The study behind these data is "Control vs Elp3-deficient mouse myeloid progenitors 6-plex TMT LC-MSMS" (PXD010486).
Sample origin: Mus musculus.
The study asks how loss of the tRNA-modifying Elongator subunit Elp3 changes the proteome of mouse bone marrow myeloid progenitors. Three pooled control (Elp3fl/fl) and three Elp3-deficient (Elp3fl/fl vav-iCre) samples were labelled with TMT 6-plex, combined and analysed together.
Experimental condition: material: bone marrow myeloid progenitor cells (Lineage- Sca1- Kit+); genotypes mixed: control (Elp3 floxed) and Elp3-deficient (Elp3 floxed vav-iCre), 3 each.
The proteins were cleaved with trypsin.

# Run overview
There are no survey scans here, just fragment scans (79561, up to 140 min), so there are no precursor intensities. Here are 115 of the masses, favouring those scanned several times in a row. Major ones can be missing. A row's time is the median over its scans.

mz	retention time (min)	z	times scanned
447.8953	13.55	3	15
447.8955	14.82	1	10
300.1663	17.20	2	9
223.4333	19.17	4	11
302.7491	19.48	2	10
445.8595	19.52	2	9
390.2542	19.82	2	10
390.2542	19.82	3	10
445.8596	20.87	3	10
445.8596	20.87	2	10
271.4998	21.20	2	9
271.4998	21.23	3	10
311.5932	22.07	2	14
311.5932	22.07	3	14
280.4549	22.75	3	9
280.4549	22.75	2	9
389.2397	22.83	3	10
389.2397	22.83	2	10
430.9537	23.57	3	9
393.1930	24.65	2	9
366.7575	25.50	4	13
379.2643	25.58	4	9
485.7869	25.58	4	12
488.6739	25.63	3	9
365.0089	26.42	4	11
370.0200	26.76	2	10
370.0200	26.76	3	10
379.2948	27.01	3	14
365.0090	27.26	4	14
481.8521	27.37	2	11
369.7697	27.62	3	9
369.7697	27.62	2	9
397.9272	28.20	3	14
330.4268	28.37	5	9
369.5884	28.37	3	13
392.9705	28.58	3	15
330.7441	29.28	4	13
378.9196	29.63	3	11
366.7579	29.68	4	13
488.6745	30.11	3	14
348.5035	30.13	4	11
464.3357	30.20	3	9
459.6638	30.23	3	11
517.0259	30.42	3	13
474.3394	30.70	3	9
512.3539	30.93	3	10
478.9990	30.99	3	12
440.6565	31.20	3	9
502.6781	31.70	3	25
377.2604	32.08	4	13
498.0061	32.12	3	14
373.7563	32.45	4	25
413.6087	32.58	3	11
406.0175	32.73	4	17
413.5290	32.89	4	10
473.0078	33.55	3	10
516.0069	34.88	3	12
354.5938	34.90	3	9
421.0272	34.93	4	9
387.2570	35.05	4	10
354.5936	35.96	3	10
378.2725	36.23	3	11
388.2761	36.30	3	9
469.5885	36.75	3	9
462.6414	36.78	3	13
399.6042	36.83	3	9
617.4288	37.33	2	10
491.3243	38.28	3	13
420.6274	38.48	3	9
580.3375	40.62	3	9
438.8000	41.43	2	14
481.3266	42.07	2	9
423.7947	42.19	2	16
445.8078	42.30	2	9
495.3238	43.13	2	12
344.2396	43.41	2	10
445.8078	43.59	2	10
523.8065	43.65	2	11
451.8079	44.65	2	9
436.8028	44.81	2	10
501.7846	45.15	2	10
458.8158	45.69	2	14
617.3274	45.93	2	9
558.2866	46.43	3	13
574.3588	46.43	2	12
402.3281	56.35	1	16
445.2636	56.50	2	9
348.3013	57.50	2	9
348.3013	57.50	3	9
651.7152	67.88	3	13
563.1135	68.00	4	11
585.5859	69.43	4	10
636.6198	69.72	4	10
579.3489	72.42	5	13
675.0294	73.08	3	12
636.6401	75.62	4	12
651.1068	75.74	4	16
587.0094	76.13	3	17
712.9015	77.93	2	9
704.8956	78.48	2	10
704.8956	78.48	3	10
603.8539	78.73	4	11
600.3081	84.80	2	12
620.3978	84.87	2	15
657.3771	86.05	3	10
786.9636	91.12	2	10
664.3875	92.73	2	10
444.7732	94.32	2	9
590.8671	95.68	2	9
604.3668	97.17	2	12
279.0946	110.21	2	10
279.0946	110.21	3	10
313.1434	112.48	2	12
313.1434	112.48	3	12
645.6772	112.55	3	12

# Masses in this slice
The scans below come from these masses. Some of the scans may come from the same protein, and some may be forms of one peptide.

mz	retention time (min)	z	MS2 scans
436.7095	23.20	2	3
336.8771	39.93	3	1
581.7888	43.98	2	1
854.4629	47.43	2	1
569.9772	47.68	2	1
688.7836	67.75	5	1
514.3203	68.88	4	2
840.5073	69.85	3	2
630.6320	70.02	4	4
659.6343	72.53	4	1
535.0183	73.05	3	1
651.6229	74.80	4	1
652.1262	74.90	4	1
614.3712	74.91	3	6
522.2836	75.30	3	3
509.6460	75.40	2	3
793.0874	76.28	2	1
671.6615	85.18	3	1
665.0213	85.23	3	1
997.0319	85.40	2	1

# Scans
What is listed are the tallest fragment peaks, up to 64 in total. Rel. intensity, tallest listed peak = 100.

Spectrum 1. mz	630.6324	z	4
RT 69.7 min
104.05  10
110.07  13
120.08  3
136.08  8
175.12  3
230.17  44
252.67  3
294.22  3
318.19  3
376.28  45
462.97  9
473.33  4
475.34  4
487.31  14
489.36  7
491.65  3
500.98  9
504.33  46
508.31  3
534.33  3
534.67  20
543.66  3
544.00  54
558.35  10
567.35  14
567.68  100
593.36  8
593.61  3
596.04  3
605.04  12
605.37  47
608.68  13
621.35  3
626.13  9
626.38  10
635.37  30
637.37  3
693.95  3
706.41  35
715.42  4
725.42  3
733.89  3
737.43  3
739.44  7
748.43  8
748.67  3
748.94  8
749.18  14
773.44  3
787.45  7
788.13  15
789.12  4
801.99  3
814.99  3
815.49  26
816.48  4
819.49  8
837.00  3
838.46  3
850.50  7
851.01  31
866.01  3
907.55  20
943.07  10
Peak annotations:
imm. M	104.05
intact tag	230.17
y(2)²⁺	252.67
b(1)²⁺	294.22
y(3)²⁺	318.19
y(1)	376.28
b(6)³⁺	462.97
y(2)-NH3	487.31
b(7)³⁺	500.98
y(2)	504.33
b(8)³⁺	544.00
internal EK(tmt)A	558.35
b(9)³⁺	567.68
b(10)³⁺	605.37
precursor-H2O⁴⁺	626.13
precursor-NH3⁴⁺	626.38
y(3)	635.37
b(6)²⁺	693.95
y(4)	706.41
b(13)³⁺	715.42
b(8)²⁺	815.49
y(5)	819.49
b(9)²⁺	851.01
b(10)²⁺	907.55
b(11)²⁺	943.07
Ranked matches:
* (tmt)-K(tmt)LEK(tmt)AENEALAMQK(tmt)	0.99

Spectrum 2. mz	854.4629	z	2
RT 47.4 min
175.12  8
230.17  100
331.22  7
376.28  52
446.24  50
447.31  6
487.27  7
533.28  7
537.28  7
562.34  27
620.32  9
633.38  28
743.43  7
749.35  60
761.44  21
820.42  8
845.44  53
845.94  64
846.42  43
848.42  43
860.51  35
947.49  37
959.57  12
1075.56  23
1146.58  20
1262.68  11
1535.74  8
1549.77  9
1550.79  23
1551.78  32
Peak annotations:
intact tag	230.17
b(1)	331.22
y(1)	376.28
b(2)	446.24
b(3)	533.28
y(3)	562.34
b(4)	620.32
y(4)	633.38
y(5)-H2O	743.43
b(5)	749.35
y(5)	761.44
a(6)	820.42
precursor-NH3²⁺	845.94
b(6)	848.42
y(6)	860.51
b(7)	947.49
y(7)	959.57
b(8)	1075.56
b(9)	1146.58
y(10)	1262.68
Ranked matches:
* (tmt)-TDSSEVVQAGEK(tmt)	0.99

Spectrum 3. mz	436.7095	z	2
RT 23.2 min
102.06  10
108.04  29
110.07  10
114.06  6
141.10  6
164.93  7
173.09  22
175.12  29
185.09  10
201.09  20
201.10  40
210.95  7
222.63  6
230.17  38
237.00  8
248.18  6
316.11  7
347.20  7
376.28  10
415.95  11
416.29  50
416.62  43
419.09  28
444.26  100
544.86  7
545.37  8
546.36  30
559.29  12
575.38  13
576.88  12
Peak annotations:
imm. E	102.06
b(1)	114.06
y(1)	175.12
b(2)	185.09
y(4)²⁺	222.63
internal AED	316.11
y(3)	347.20
y(4)	444.26
y(5)	559.29
Ranked matches:
* (ac)-AAEDPATR	0.99

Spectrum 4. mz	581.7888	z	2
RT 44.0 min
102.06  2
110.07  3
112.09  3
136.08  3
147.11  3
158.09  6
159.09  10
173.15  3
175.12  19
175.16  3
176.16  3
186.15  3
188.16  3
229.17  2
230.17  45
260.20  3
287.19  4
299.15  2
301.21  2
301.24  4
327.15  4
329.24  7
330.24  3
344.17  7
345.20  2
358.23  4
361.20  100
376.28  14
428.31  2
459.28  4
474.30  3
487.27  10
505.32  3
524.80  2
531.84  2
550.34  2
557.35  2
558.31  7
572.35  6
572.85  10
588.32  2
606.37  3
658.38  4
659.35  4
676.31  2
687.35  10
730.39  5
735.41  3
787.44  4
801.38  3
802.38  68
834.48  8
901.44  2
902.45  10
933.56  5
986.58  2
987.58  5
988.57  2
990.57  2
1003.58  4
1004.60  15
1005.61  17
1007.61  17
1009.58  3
Peak annotations:
imm. E	102.06
imm. R-NH3	112.09
y(1)-NH3	158.09
imm. W	159.09
y(1)	175.12
intact tag	230.17
b(1)	287.19
a(2)	330.24
y(2)-NH3	344.17
b(2)	358.23
y(2)	361.20
a(3)	459.28
b(3)	487.27
b(4)	558.31
a(5)	659.35
y(5)	676.31
b(5)	687.35
b(6)	802.38
Ranked matches:
* (tmt)-GAEAEDWR	0.99

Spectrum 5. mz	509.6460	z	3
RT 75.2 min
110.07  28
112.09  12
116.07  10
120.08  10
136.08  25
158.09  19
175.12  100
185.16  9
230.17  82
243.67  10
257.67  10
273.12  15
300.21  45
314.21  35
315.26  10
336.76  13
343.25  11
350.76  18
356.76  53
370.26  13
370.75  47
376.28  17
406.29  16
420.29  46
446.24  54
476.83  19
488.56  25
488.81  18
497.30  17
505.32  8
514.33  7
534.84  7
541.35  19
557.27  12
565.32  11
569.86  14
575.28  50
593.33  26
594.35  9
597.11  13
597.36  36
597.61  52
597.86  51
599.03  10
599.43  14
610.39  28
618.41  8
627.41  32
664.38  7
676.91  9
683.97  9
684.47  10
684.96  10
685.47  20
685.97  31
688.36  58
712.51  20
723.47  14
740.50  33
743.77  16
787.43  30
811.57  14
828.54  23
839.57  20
Peak annotations:
imm. R-NH3	112.09
y(1)-NH3	158.09
y(1)	175.12
intact tag	230.17
b(3)²⁺	257.67
y(2)-NH3	273.12
b(4)²⁺	314.21
b(5)²⁺	370.75
b(6)²⁺	420.29
y(4)	446.24
b(7)²⁺	476.83
b(3)-NH3	497.30
b(3)	514.33
b(8)²⁺	541.35
y(5)-H2O	557.27
b(9)²⁺	569.86
y(5)	575.28
b(4)-NH3	610.39
b(4)	627.41
b(11)²⁺	676.91
y(6)	688.36
b(5)-NH3	723.47
b(5)	740.50
y(7)	787.43
a(6)	811.57
b(6)	839.57
Ranked matches:
* (tmt)-RGALIVLEGVDR	0.99

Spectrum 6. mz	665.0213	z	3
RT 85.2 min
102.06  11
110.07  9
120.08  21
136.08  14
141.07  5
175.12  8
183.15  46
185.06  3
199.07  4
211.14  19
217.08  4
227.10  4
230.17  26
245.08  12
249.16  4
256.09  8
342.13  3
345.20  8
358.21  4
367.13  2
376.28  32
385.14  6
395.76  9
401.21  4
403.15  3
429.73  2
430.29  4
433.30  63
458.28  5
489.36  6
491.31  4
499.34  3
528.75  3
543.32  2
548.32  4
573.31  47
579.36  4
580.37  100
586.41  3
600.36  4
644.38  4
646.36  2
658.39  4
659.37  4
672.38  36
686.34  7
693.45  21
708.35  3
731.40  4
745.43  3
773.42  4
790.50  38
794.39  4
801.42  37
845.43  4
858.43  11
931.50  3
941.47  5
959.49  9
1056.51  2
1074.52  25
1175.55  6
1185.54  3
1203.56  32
Peak annotations:
imm. E	102.06
imm. F	120.08
internal PI-CO	183.15
internal TD-H2O	199.07
internal PI	211.14
internal TD	217.08
internal EP	227.10
intact tag	230.17
internal DE	245.08
internal DEP	342.13
b(1)	345.20
internal PIF	358.21
y(1)	376.28
y(5)²⁺	395.76
internal EGTD	403.15
a(2)	430.29
y(2)	433.30
b(2)	458.28
b(3)	573.31
y(3)	580.37
a(4)	644.38
b(4)	672.38
y(4)	693.45
y(5)	790.50
b(5)	801.42
b(7)-H2O	941.47
b(7)	959.49
b(8)-H2O	1056.51
b(8)	1074.52
b(9)-H2O	1185.54
b(9)	1203.56
Ranked matches:
* (tmt)-DLDVEGTDEPIFGK(tmt)	0.99

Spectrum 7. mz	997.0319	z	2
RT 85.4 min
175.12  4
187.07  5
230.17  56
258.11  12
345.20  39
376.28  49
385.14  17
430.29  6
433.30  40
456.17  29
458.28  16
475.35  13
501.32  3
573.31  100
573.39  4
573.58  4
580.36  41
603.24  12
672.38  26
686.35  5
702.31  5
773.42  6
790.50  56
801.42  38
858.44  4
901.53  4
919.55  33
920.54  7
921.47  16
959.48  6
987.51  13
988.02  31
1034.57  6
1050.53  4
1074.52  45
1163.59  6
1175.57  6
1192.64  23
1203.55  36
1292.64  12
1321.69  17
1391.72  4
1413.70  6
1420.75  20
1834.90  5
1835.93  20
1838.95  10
Same neutral mass as scan 6, at another charge and at about the same time. Shared peaks include that scan's b(5), b(7), b(8), b(9), y(1), y(2), y(3) and y(5).
Peak annotations:
internal EG	187.07
intact tag	230.17
b(1)	345.20
y(1)	376.28
a(2)	430.29
y(2)	433.30
b(2)	458.28
b(3)	573.31
y(3)	580.36
b(4)	672.38
a(5)	773.42
y(5)	790.50
b(5)	801.42
b(6)	858.44
y(6)-H2O	901.53
y(6)	919.55
b(7)	959.48
precursor-H2O²⁺	988.02
y(7)	1034.57
b(8)	1074.52
a(9)	1175.57
y(9)	1192.64
b(9)	1203.55
y(10)	1321.69
b(11)	1413.70
y(11)	1420.75
Ranked matches:
* (tmt)-DLDVEGTDEPIFGK(tmt)	0.99

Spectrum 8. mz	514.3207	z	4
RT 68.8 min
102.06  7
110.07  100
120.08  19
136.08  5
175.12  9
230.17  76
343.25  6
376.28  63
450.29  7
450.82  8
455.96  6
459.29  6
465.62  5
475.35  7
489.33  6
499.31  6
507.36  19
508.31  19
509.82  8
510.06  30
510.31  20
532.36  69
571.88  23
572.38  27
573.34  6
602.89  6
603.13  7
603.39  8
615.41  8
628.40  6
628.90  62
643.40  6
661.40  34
Peak annotations:
imm. E	102.06
imm. H	110.07
intact tag	230.17
b(1)	343.25
y(1)	376.28
b(4)²⁺	450.82
y(2)	475.35
b(5)²⁺	507.36
b(9)³⁺	508.31
precursor-H2O⁴⁺	509.82
precursor-NH3⁴⁺	510.06
precursor-NH3⁴⁺ 13C	510.31
y(3)	532.36
b(6)²⁺	571.88
b(6)²⁺ 13C	572.38
b(7)²⁺	628.90
y(4)-H2O	643.40
y(4)	661.40
Ranked matches:
* (tmt)-IISK(tmt)IENHEGVK(tmt)	0.99

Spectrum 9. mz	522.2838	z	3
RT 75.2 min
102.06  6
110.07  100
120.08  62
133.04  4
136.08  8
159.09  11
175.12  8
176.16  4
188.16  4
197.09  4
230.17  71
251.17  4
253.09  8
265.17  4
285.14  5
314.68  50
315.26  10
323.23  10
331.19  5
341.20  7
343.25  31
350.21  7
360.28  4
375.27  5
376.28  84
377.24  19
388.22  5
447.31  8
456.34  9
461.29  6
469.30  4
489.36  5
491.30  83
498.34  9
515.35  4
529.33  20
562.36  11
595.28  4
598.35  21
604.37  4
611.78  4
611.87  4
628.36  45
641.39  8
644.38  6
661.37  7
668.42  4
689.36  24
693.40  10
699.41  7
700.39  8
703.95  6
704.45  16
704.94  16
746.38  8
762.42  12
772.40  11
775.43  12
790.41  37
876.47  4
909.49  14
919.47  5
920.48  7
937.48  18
Peak annotations:
imm. H	110.07
imm. F	120.08
imm. C(cam)	133.04
imm. W	159.09
intact tag	230.17
internal HD	253.09
internal FH	285.14
y(3)²⁺	314.68
a(1)	315.26
b(1)	343.25
y(1)	376.28
y(4)²⁺	388.22
y(2)	491.30
b(2)	529.33
b(7)²⁺	595.28
y(3)	628.36
a(3)	661.37
b(3)	689.36
a(4)	762.42
b(4)-H2O	772.40
y(4)	775.43
b(4)	790.41
y(5)	876.47
a(5)	909.49
b(5)-H2O	919.47
b(5)	937.48
Ranked matches:
* (tmt)-LWC(cam)TFHDK(tmt)	0.99

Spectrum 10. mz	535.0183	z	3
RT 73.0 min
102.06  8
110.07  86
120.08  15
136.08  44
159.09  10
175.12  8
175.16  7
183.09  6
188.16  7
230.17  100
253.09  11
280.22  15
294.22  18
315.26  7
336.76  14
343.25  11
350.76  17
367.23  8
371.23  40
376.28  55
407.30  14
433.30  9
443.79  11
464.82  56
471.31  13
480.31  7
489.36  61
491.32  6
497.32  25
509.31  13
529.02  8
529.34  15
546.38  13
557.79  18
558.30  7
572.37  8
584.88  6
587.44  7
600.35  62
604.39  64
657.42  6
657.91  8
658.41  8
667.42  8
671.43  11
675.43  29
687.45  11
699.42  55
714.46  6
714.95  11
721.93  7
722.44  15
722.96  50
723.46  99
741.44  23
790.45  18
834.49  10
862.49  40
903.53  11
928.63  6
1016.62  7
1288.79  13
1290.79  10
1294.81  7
Peak annotations:
imm. E	102.06
intact tag	230.17
b(1)²⁺	294.22
b(2)²⁺	350.76
b(3)²⁺	407.30
b(4)²⁺	464.82
y(2)	489.36
b(5)²⁺	529.34
y(3)	546.38
b(1)	587.44
y(4)-H2O	657.42
y(4)	675.43
y(5)	790.45
y(6)	903.53
b(4)	928.63
y(7)	1016.62
Ranked matches:
* (tmt)-K(tmt)LLDEGK(tmt)L	0.99

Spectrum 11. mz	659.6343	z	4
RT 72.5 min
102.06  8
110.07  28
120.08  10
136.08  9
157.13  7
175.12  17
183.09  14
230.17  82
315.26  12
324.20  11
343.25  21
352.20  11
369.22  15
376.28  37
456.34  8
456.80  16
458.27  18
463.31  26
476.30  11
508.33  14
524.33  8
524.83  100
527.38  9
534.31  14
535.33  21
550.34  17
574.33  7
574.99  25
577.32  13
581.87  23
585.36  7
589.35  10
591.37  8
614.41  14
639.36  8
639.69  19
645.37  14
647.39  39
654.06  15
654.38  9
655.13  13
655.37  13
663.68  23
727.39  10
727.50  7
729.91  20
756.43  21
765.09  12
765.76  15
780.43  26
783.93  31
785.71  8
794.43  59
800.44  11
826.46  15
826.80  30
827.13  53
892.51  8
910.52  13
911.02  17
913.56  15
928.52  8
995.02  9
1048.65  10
Peak annotations:
imm. E	102.06
imm. Y	136.08
y(1)	175.12
intact tag	230.17
a(1)	315.26
b(1)	343.25
y(3)-NH3	352.20
y(3)	369.22
b(2)	456.34
y(6)²⁺	476.30
y(7)²⁺	524.83
b(3)	527.38
b(8)²⁺	535.33
y(12)³⁺	574.99
y(8)²⁺	589.35
b(4)	614.41
precursor-H2O⁴⁺	655.13
precursor-NH3⁴⁺	655.37
y(17)³⁺	727.39
b(5)	727.50
b(11)²⁺	729.91
b(16)³⁺	756.43
y(18)³⁺	765.09
y(11)²⁺	783.93
b(12)²⁺	794.43
b(7)	913.56
y(7)	1048.65
Ranked matches:
* (tmt)-IIASLADRPYEEPPQK(tmt)PPR	0.90

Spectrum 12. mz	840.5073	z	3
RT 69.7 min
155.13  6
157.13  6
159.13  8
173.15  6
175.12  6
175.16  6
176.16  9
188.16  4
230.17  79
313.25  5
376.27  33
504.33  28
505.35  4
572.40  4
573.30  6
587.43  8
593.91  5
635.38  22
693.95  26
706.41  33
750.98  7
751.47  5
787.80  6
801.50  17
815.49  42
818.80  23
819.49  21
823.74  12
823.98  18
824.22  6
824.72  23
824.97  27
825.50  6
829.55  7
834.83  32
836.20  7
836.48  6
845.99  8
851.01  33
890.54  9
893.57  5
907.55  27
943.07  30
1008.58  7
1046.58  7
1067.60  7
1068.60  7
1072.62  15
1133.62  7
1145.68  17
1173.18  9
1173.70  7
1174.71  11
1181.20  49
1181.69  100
The same neutral mass as scan 1, in a different charge state and at about the same time. Recurring here: that scan's b(9)²⁺, b(10)²⁺, b(11)²⁺, y(1), y(2), y(3), y(4) and y(5).
Peak annotations:
intact tag	230.17
y(1)	376.27
y(2)	504.33
b(1)	587.43
b(4)²⁺	593.91
y(3)	635.38
b(6)²⁺	693.95
y(4)	706.41
b(7)²⁺	750.98
b(8)²⁺	815.49
y(5)	819.49
b(3)	829.55
precursor-NH3³⁺	834.83
y(11)²⁺	845.99
b(9)²⁺	851.01
y(6)	890.54
b(10)²⁺	907.55
b(11)²⁺	943.07
b(12)²⁺	1008.58
b(13)²⁺	1072.62
y(8)	1133.62
Ranked matches:
* (tmt)-K(tmt)LEK(tmt)AENEALAMQK(tmt)	0.99

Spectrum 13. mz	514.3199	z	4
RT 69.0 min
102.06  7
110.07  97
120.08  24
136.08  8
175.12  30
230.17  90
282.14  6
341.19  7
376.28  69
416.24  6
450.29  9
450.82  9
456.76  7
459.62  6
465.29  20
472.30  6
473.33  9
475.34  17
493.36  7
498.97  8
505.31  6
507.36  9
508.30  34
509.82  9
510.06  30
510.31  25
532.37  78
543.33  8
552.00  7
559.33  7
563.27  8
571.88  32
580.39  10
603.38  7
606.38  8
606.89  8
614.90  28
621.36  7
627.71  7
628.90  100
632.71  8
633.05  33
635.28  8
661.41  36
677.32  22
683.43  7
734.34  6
Same precursor as scan 8 and at about the same time. The peaks in common include that scan's b(5)²⁺, b(6)²⁺, b(7)²⁺, b(9)³⁺, y(1), y(2), y(3) and y(4).
Peak annotations:
imm. E	102.06
imm. H	110.07
intact tag	230.17
y(1)	376.28
b(4)²⁺	450.82
y(6)²⁺	456.76
b(8)³⁺	465.29
y(2)	475.34
b(5)²⁺	507.36
b(9)³⁺	508.30
precursor-H2O⁴⁺	509.82
precursor-NH3⁴⁺	510.06
precursor-NH3⁴⁺ 13C	510.31
y(3)	532.37
b(6)²⁺	571.88
b(7)²⁺	628.90
y(4)	661.41
Ranked matches:
* (tmt)-IISK(tmt)IENHEGVK(tmt)	0.99

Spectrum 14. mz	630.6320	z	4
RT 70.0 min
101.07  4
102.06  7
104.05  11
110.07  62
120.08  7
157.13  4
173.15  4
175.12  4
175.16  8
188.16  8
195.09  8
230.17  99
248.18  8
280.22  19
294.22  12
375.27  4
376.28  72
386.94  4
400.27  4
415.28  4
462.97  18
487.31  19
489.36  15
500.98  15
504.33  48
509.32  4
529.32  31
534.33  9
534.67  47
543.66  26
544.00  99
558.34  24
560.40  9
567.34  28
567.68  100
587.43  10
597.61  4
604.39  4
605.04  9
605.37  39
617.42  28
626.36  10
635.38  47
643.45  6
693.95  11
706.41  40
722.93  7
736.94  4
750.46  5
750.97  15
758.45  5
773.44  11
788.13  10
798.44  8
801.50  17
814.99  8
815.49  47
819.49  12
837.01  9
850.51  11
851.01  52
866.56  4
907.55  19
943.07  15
Same neutral mass as scan 12, at another charge and at about the same time. Shared peaks include scan 12's b(9)²⁺, b(10)²⁺, b(11)²⁺, y(1), y(2), y(3), y(4) and y(5).
Peak annotations:
imm. Q	101.07
imm. E	102.06
imm. M	104.05
intact tag	230.17
b(1)²⁺	294.22
y(1)	376.28
b(3)²⁺	415.28
b(6)³⁺	462.97
y(2)-NH3	487.31
b(7)³⁺	500.98
y(2)	504.33
b(8)³⁺	544.00
internal EK(tmt)A	558.34
b(9)³⁺	567.68
b(1)	587.43
b(10)³⁺	605.37
y(3)	635.38
b(6)²⁺	693.95
y(4)	706.41
b(7)²⁺	750.97
b(8)²⁺	815.49
y(5)	819.49
b(9)²⁺	851.01
b(10)²⁺	907.55
b(11)²⁺	943.07
Ranked matches:
* (tmt)-K(tmt)LEK(tmt)AENEALAMQK(tmt)	0.99

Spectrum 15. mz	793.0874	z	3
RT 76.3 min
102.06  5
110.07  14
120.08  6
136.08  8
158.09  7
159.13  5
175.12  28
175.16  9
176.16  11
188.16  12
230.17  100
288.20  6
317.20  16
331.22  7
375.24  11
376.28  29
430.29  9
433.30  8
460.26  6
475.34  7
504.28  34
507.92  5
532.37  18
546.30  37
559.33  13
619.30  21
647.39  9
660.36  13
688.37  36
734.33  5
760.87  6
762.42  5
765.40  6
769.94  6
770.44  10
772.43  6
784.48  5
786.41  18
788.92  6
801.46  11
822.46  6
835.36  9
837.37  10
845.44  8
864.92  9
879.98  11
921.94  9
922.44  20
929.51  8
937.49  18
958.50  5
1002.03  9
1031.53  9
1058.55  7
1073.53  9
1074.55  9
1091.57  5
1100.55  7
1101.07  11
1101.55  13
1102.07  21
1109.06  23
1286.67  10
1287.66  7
Peak annotations:
imm. E	102.06
y(1)-NH3	158.09
y(1)	175.12
intact tag	230.17
y(2)	288.20
b(1)	317.20
y(3)	375.24
b(2)	430.29
y(4)	504.28
y(7)²⁺	546.30
b(3)	559.33
y(5)	619.30
y(9)²⁺	660.36
b(4)	688.37
y(6)	734.33
y(11)²⁺	788.92
b(5)	801.46
b(10)²⁺	822.46
y(12)²⁺	845.44
b(11)²⁺	879.98
b(6)	929.51
b(12)²⁺	937.49
b(13)²⁺	1002.03
b(7)	1058.55
y(7)-NH3	1074.55
y(7)	1091.57
b(15)²⁺	1102.07
b(9)	1286.67
Ranked matches:
* (tmt)-SIQ(deam)EIQELDK(tmt)DDESLR	0.99

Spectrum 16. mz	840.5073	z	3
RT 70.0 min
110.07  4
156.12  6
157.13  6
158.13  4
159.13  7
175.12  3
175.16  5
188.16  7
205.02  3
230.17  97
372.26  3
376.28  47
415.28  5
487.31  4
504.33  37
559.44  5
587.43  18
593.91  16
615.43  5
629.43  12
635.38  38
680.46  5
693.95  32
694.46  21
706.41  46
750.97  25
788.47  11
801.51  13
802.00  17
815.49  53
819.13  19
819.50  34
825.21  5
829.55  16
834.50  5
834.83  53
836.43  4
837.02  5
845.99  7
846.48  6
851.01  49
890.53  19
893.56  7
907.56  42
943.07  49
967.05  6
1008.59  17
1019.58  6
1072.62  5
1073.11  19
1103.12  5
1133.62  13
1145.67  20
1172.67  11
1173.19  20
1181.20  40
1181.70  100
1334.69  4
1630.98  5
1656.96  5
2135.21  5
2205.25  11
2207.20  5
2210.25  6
The same precursor as scan 12 and at about the same time. Recurring here: scan 12's y(1), y(2), y(3), y(4), y(5), y(6), y(8) and y(11)²⁺.
Peak annotations:
intact tag	230.17
y(1)	376.28
b(3)²⁺	415.28
y(2)-NH3	487.31
y(2)	504.33
a(1)	559.44
b(1)	587.43
b(4)²⁺	593.91
b(5)²⁺	629.43
y(3)	635.38
b(6)²⁺	693.95
y(4)	706.41
b(7)²⁺	750.97
b(8)²⁺	815.49
y(5)	819.50
b(3)	829.55
precursor-H2O³⁺	834.50
precursor-NH3³⁺	834.83
y(11)²⁺	845.99
b(9)²⁺	851.01
y(6)	890.53
b(10)²⁺	907.56
b(11)²⁺	943.07
y(13)²⁺	967.05
b(12)²⁺	1008.59
y(7)	1019.58
b(13)²⁺	1072.62
y(8)	1133.62
Ranked matches:
* (tmt)-K(tmt)LEK(tmt)AENEALAMQK(tmt)	0.99

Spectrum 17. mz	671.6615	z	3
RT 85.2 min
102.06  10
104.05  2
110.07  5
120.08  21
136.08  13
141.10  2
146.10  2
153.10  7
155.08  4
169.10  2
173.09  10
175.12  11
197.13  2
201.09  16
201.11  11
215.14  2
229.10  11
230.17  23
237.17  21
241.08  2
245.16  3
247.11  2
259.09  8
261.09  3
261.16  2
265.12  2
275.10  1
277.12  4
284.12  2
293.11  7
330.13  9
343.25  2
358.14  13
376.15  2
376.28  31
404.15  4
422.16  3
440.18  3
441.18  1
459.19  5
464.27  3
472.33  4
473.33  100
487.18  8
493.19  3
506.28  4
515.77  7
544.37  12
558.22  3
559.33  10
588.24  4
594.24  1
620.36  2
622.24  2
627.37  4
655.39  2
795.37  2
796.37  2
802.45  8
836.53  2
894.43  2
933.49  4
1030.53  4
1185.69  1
Peak annotations:
imm. E	102.06
imm. M	104.05
imm. F	120.08
imm. Y	136.08
internal AP-CO	141.10
internal AP	169.10
a(2)	173.09
internal LT-H2O	197.13
b(2)	201.09
internal PM-CO	201.11
internal LT	215.14
internal PM	229.10
intact tag	230.17
y(2)²⁺	237.17
internal EE-H2O	241.08
internal EE	259.09
internal ME	261.09
internal FL	261.16
internal EY-CO	265.12
internal EY-H2O	275.10
internal EF	277.12
internal EY	293.11
b(3)	330.13
internal PME	358.14
y(1)	376.28
internal EEY-H2O	404.15
internal EEY	422.16
internal YEF	440.18
y(2)	473.33
internal PMEE	487.18
b(4)	493.19
y(7)²⁺	515.77
y(3)	544.37
internal PMEEA	558.22
a(5)	594.24
b(5)	622.24
y(4)-H2O	655.39
y(5)	802.45
y(6)	933.49
Ranked matches:
* AEEYEFLTPMEEAPK(tmt)	0.99

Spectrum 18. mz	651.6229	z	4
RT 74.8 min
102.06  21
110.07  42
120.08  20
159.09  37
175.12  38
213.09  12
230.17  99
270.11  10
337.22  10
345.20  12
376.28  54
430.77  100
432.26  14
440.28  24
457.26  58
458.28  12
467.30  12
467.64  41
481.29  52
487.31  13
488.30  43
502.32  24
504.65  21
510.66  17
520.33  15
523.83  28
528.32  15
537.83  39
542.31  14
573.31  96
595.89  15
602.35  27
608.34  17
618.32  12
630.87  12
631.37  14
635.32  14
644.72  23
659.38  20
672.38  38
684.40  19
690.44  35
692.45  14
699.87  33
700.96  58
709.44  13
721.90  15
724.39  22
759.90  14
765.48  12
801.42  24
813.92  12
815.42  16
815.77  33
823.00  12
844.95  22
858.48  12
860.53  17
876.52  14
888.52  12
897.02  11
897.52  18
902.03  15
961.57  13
Relative to scan 7, the neutral mass is about 610.41 Da heavier. Shared peaks include that scan's b(1), b(2), b(3), b(4) and b(5).
Peak annotations:
imm. E	102.06
imm. F	120.08
y(1)	175.12
intact tag	230.17
b(1)	345.20
b(2)	458.28
y(8)³⁺	467.64
y(9)³⁺	510.66
b(3)	573.31
y(6)²⁺	595.89
b(4)	672.38
y(8)-NH3²⁺	692.45
y(8)²⁺	700.96
y(9)²⁺	765.48
b(5)	801.42
y(10)²⁺	823.00
y(12)²⁺	902.03
Ranked matches:
* (tmt)-DLDVEGTDEPIFGK(tmt)K(tmt)PR	0.99

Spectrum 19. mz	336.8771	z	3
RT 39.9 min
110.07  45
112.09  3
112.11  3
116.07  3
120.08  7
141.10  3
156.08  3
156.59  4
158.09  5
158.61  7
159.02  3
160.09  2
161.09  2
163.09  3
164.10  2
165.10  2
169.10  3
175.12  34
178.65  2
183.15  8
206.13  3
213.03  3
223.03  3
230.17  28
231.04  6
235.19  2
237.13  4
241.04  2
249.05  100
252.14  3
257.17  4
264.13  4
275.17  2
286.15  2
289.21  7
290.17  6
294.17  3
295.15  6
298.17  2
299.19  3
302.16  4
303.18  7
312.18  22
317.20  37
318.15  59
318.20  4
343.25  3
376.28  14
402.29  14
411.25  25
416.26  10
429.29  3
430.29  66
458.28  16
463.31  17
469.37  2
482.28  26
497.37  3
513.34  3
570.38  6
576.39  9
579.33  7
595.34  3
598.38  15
Peak annotations:
imm. H	110.07
imm. R-NH3	112.09
internal PA-CO	141.10
y(2)²⁺	156.59
y(1)-NH3	158.09
internal PA	169.10
y(1)	175.12
y(3)²⁺	206.13
intact tag	230.17
internal VH	237.13
a(1)	289.21
y(5)²⁺	290.17
y(2)-H2O	294.17
y(2)-NH3	295.15
y(2)	312.18
b(1)	317.20
a(2)	402.29
y(3)	411.25
b(2)	430.29
y(4)	482.28
a(4)	570.38
y(5)	579.33
b(4)	598.38
Ranked matches:
* (tmt)-SLPAVHR	0.99

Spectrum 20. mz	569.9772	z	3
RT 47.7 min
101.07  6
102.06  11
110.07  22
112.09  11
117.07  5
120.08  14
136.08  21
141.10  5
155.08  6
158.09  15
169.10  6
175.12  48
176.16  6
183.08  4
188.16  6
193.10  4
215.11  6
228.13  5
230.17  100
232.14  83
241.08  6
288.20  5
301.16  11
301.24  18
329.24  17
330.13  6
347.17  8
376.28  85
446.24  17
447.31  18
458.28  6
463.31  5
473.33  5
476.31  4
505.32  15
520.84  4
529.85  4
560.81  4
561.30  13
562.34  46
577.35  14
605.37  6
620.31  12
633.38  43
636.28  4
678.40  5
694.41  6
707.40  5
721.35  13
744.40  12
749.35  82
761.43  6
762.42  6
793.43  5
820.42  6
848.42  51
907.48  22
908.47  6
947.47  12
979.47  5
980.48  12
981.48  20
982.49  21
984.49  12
The same neutral mass as scan 2, at another charge and at about the same time. Recurring here: scan 2's b(2), b(4), b(5), b(6), y(1), y(3), y(4) and y(5).
Peak annotations:
imm. Q	101.07
imm. E	102.06
intact tag	230.17
y(1)	376.28
b(2)	446.24
y(2)	505.32
y(3)	562.34
b(4)	620.31
y(4)	633.38
a(5)	721.35
y(5)-NH3	744.40
b(5)	749.35
y(5)	761.43
b(6)	848.42
Ranked matches:
* (tmt)-TDSSEVVQAGEK(tmt)	0.99

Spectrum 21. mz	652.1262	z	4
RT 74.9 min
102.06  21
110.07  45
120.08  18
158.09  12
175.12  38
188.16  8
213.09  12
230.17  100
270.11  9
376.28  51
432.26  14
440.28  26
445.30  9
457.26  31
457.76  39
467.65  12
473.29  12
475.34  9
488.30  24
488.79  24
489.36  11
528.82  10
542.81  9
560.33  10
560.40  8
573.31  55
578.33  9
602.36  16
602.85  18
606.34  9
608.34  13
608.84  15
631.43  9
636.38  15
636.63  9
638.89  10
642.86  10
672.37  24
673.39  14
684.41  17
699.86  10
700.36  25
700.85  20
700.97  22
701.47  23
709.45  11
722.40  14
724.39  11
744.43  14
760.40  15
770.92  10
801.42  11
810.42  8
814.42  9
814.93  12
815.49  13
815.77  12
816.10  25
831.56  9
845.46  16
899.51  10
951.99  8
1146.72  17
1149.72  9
Peak annotations:
imm. E	102.06
imm. F	120.08
y(1)-NH3	158.09
y(1)	175.12
intact tag	230.17
y(8)³⁺	467.65
b(3)	573.31
b(4)	672.37
b(5)	801.42
Ranked matches:
* (tmt)-DLDVEGTDEPIFGK(tmt)K(tmt)PR selected as M+2	0.45

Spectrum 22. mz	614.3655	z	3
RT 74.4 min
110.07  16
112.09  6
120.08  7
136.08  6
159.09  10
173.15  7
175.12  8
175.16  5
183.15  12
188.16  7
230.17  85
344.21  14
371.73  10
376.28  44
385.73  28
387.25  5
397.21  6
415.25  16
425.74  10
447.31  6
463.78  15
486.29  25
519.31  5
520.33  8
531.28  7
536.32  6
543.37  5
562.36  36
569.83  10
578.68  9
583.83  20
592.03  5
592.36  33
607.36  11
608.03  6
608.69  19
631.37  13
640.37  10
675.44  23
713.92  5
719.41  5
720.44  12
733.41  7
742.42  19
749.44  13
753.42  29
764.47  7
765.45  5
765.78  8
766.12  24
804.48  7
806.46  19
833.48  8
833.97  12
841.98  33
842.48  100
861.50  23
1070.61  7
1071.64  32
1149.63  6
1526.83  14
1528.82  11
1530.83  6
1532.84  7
Peak annotations:
imm. R-NH3	112.09
imm. W	159.09
intact tag	230.17
b(1)	344.21
y(1)	376.28
b(5)²⁺	385.73
a(2)	387.25
internal PLGE	397.21
b(2)	415.25
b(6)-NH3²⁺	425.74
b(3)	486.29
b(8)²⁺	519.31
y(7)²⁺	536.32
y(2)	562.36
b(9)²⁺	583.83
precursor-NH3³⁺	608.69
b(10)-H2O²⁺	631.37
b(10)²⁺	640.37
y(3)	675.44
y(10)²⁺	713.92
b(11)²⁺	733.41
y(11)²⁺	749.44
b(5)-NH3	753.42
y(4)	804.48
y(5)	861.50
y(7)	1071.64
b(9)-NH3	1149.63
Ranked matches:
* (tmt)-NAAQRPLGELWK(tmt)	0.99

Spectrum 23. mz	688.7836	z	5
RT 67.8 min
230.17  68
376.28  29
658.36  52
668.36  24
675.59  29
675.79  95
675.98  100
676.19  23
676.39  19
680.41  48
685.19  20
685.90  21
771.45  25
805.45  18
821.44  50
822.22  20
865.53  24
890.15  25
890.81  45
Peak annotations: none
Ranked matches: no reliable match

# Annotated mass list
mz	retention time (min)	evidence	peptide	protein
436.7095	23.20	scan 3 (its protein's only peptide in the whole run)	(ac)-AAEDPATR	Galk2 (rests on one peptide)
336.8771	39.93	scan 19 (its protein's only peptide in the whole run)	(tmt)-SLPAVHR	Tbcd (rests on one peptide)
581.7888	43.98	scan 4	(tmt)-GAEAEDWR	Uhrf1
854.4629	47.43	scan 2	(tmt)-TDSSEVVQAGEK(tmt)	Uhrf1
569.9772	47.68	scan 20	(tmt)-TDSSEVVQAGEK(tmt)	Uhrf1
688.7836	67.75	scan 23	unassigned	-
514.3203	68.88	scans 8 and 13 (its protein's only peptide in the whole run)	(tmt)-IISK(tmt)IENHEGVK(tmt)	Pklr (rests on one peptide)
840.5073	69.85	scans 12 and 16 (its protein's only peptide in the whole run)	(tmt)-K(tmt)LEK(tmt)AENEALAMQK(tmt)	Bcap31 (rests on one peptide)
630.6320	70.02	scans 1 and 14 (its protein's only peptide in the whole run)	(tmt)-K(tmt)LEK(tmt)AENEALAMQK(tmt)	Bcap31 (rests on one peptide)
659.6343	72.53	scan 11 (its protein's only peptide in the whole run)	(tmt)-IIASLADRPYEEPPQK(tmt)PPR	Anks1a (rests on one peptide)
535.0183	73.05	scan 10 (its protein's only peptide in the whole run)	(tmt)-K(tmt)LLDEGK(tmt)L	Tnfaip8l2 (rests on one peptide)
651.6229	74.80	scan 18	(tmt)-DLDVEGTDEPIFGK(tmt)K(tmt)PR	Mtrex
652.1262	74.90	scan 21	(tmt)-DLDVEGTDEPIFGK(tmt)K(tmt)PR selected as M+2 (only a guess)	Mtrex, if the peptide is right
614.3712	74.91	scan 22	(tmt)-NAAQRPLGELWK(tmt)	Dtymk
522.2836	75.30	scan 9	(tmt)-LWC(cam)TFHDK(tmt)	Akr1b1
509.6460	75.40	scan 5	(tmt)-RGALIVLEGVDR	Dtymk
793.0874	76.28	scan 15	(tmt)-SIQ(deam)EIQELDK(tmt)DDESLR	Arhgdia
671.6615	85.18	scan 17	AEEYEFLTPMEEAPK(tmt)	Arhgdia
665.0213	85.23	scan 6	(tmt)-DLDVEGTDEPIFGK(tmt)	Mtrex
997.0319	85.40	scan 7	(tmt)-DLDVEGTDEPIFGK(tmt)	Mtrex

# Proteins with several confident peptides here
- Scans 2, 4 and 20: 2 peptides of E3 ubiquitin-protein ligase UHRF1 (Uhrf1, Q8VDF2). These scans cover residues 370-381 and 525-532 of its 782 residues.
- Scans 5 and 22: 2 peptides of Thymidylate kinase (Dtymk, P97930). These scans cover residues 5-16 and 201-212 of its 212 residues.
- Scans 6, 7 and 18: 2 peptides of Exosome RNA helicase MTR4 (Mtrex, Q9CZU3). These scans cover residues 63-79 of its 1040 residues. Scan 21 may belong here too.
- Scans 15 and 17: 2 peptides of Rho GDP-dissociation inhibitor 1 (Arhgdia, Q99PT1). These scans cover residues 34-49 and 153-167 of its 204 residues.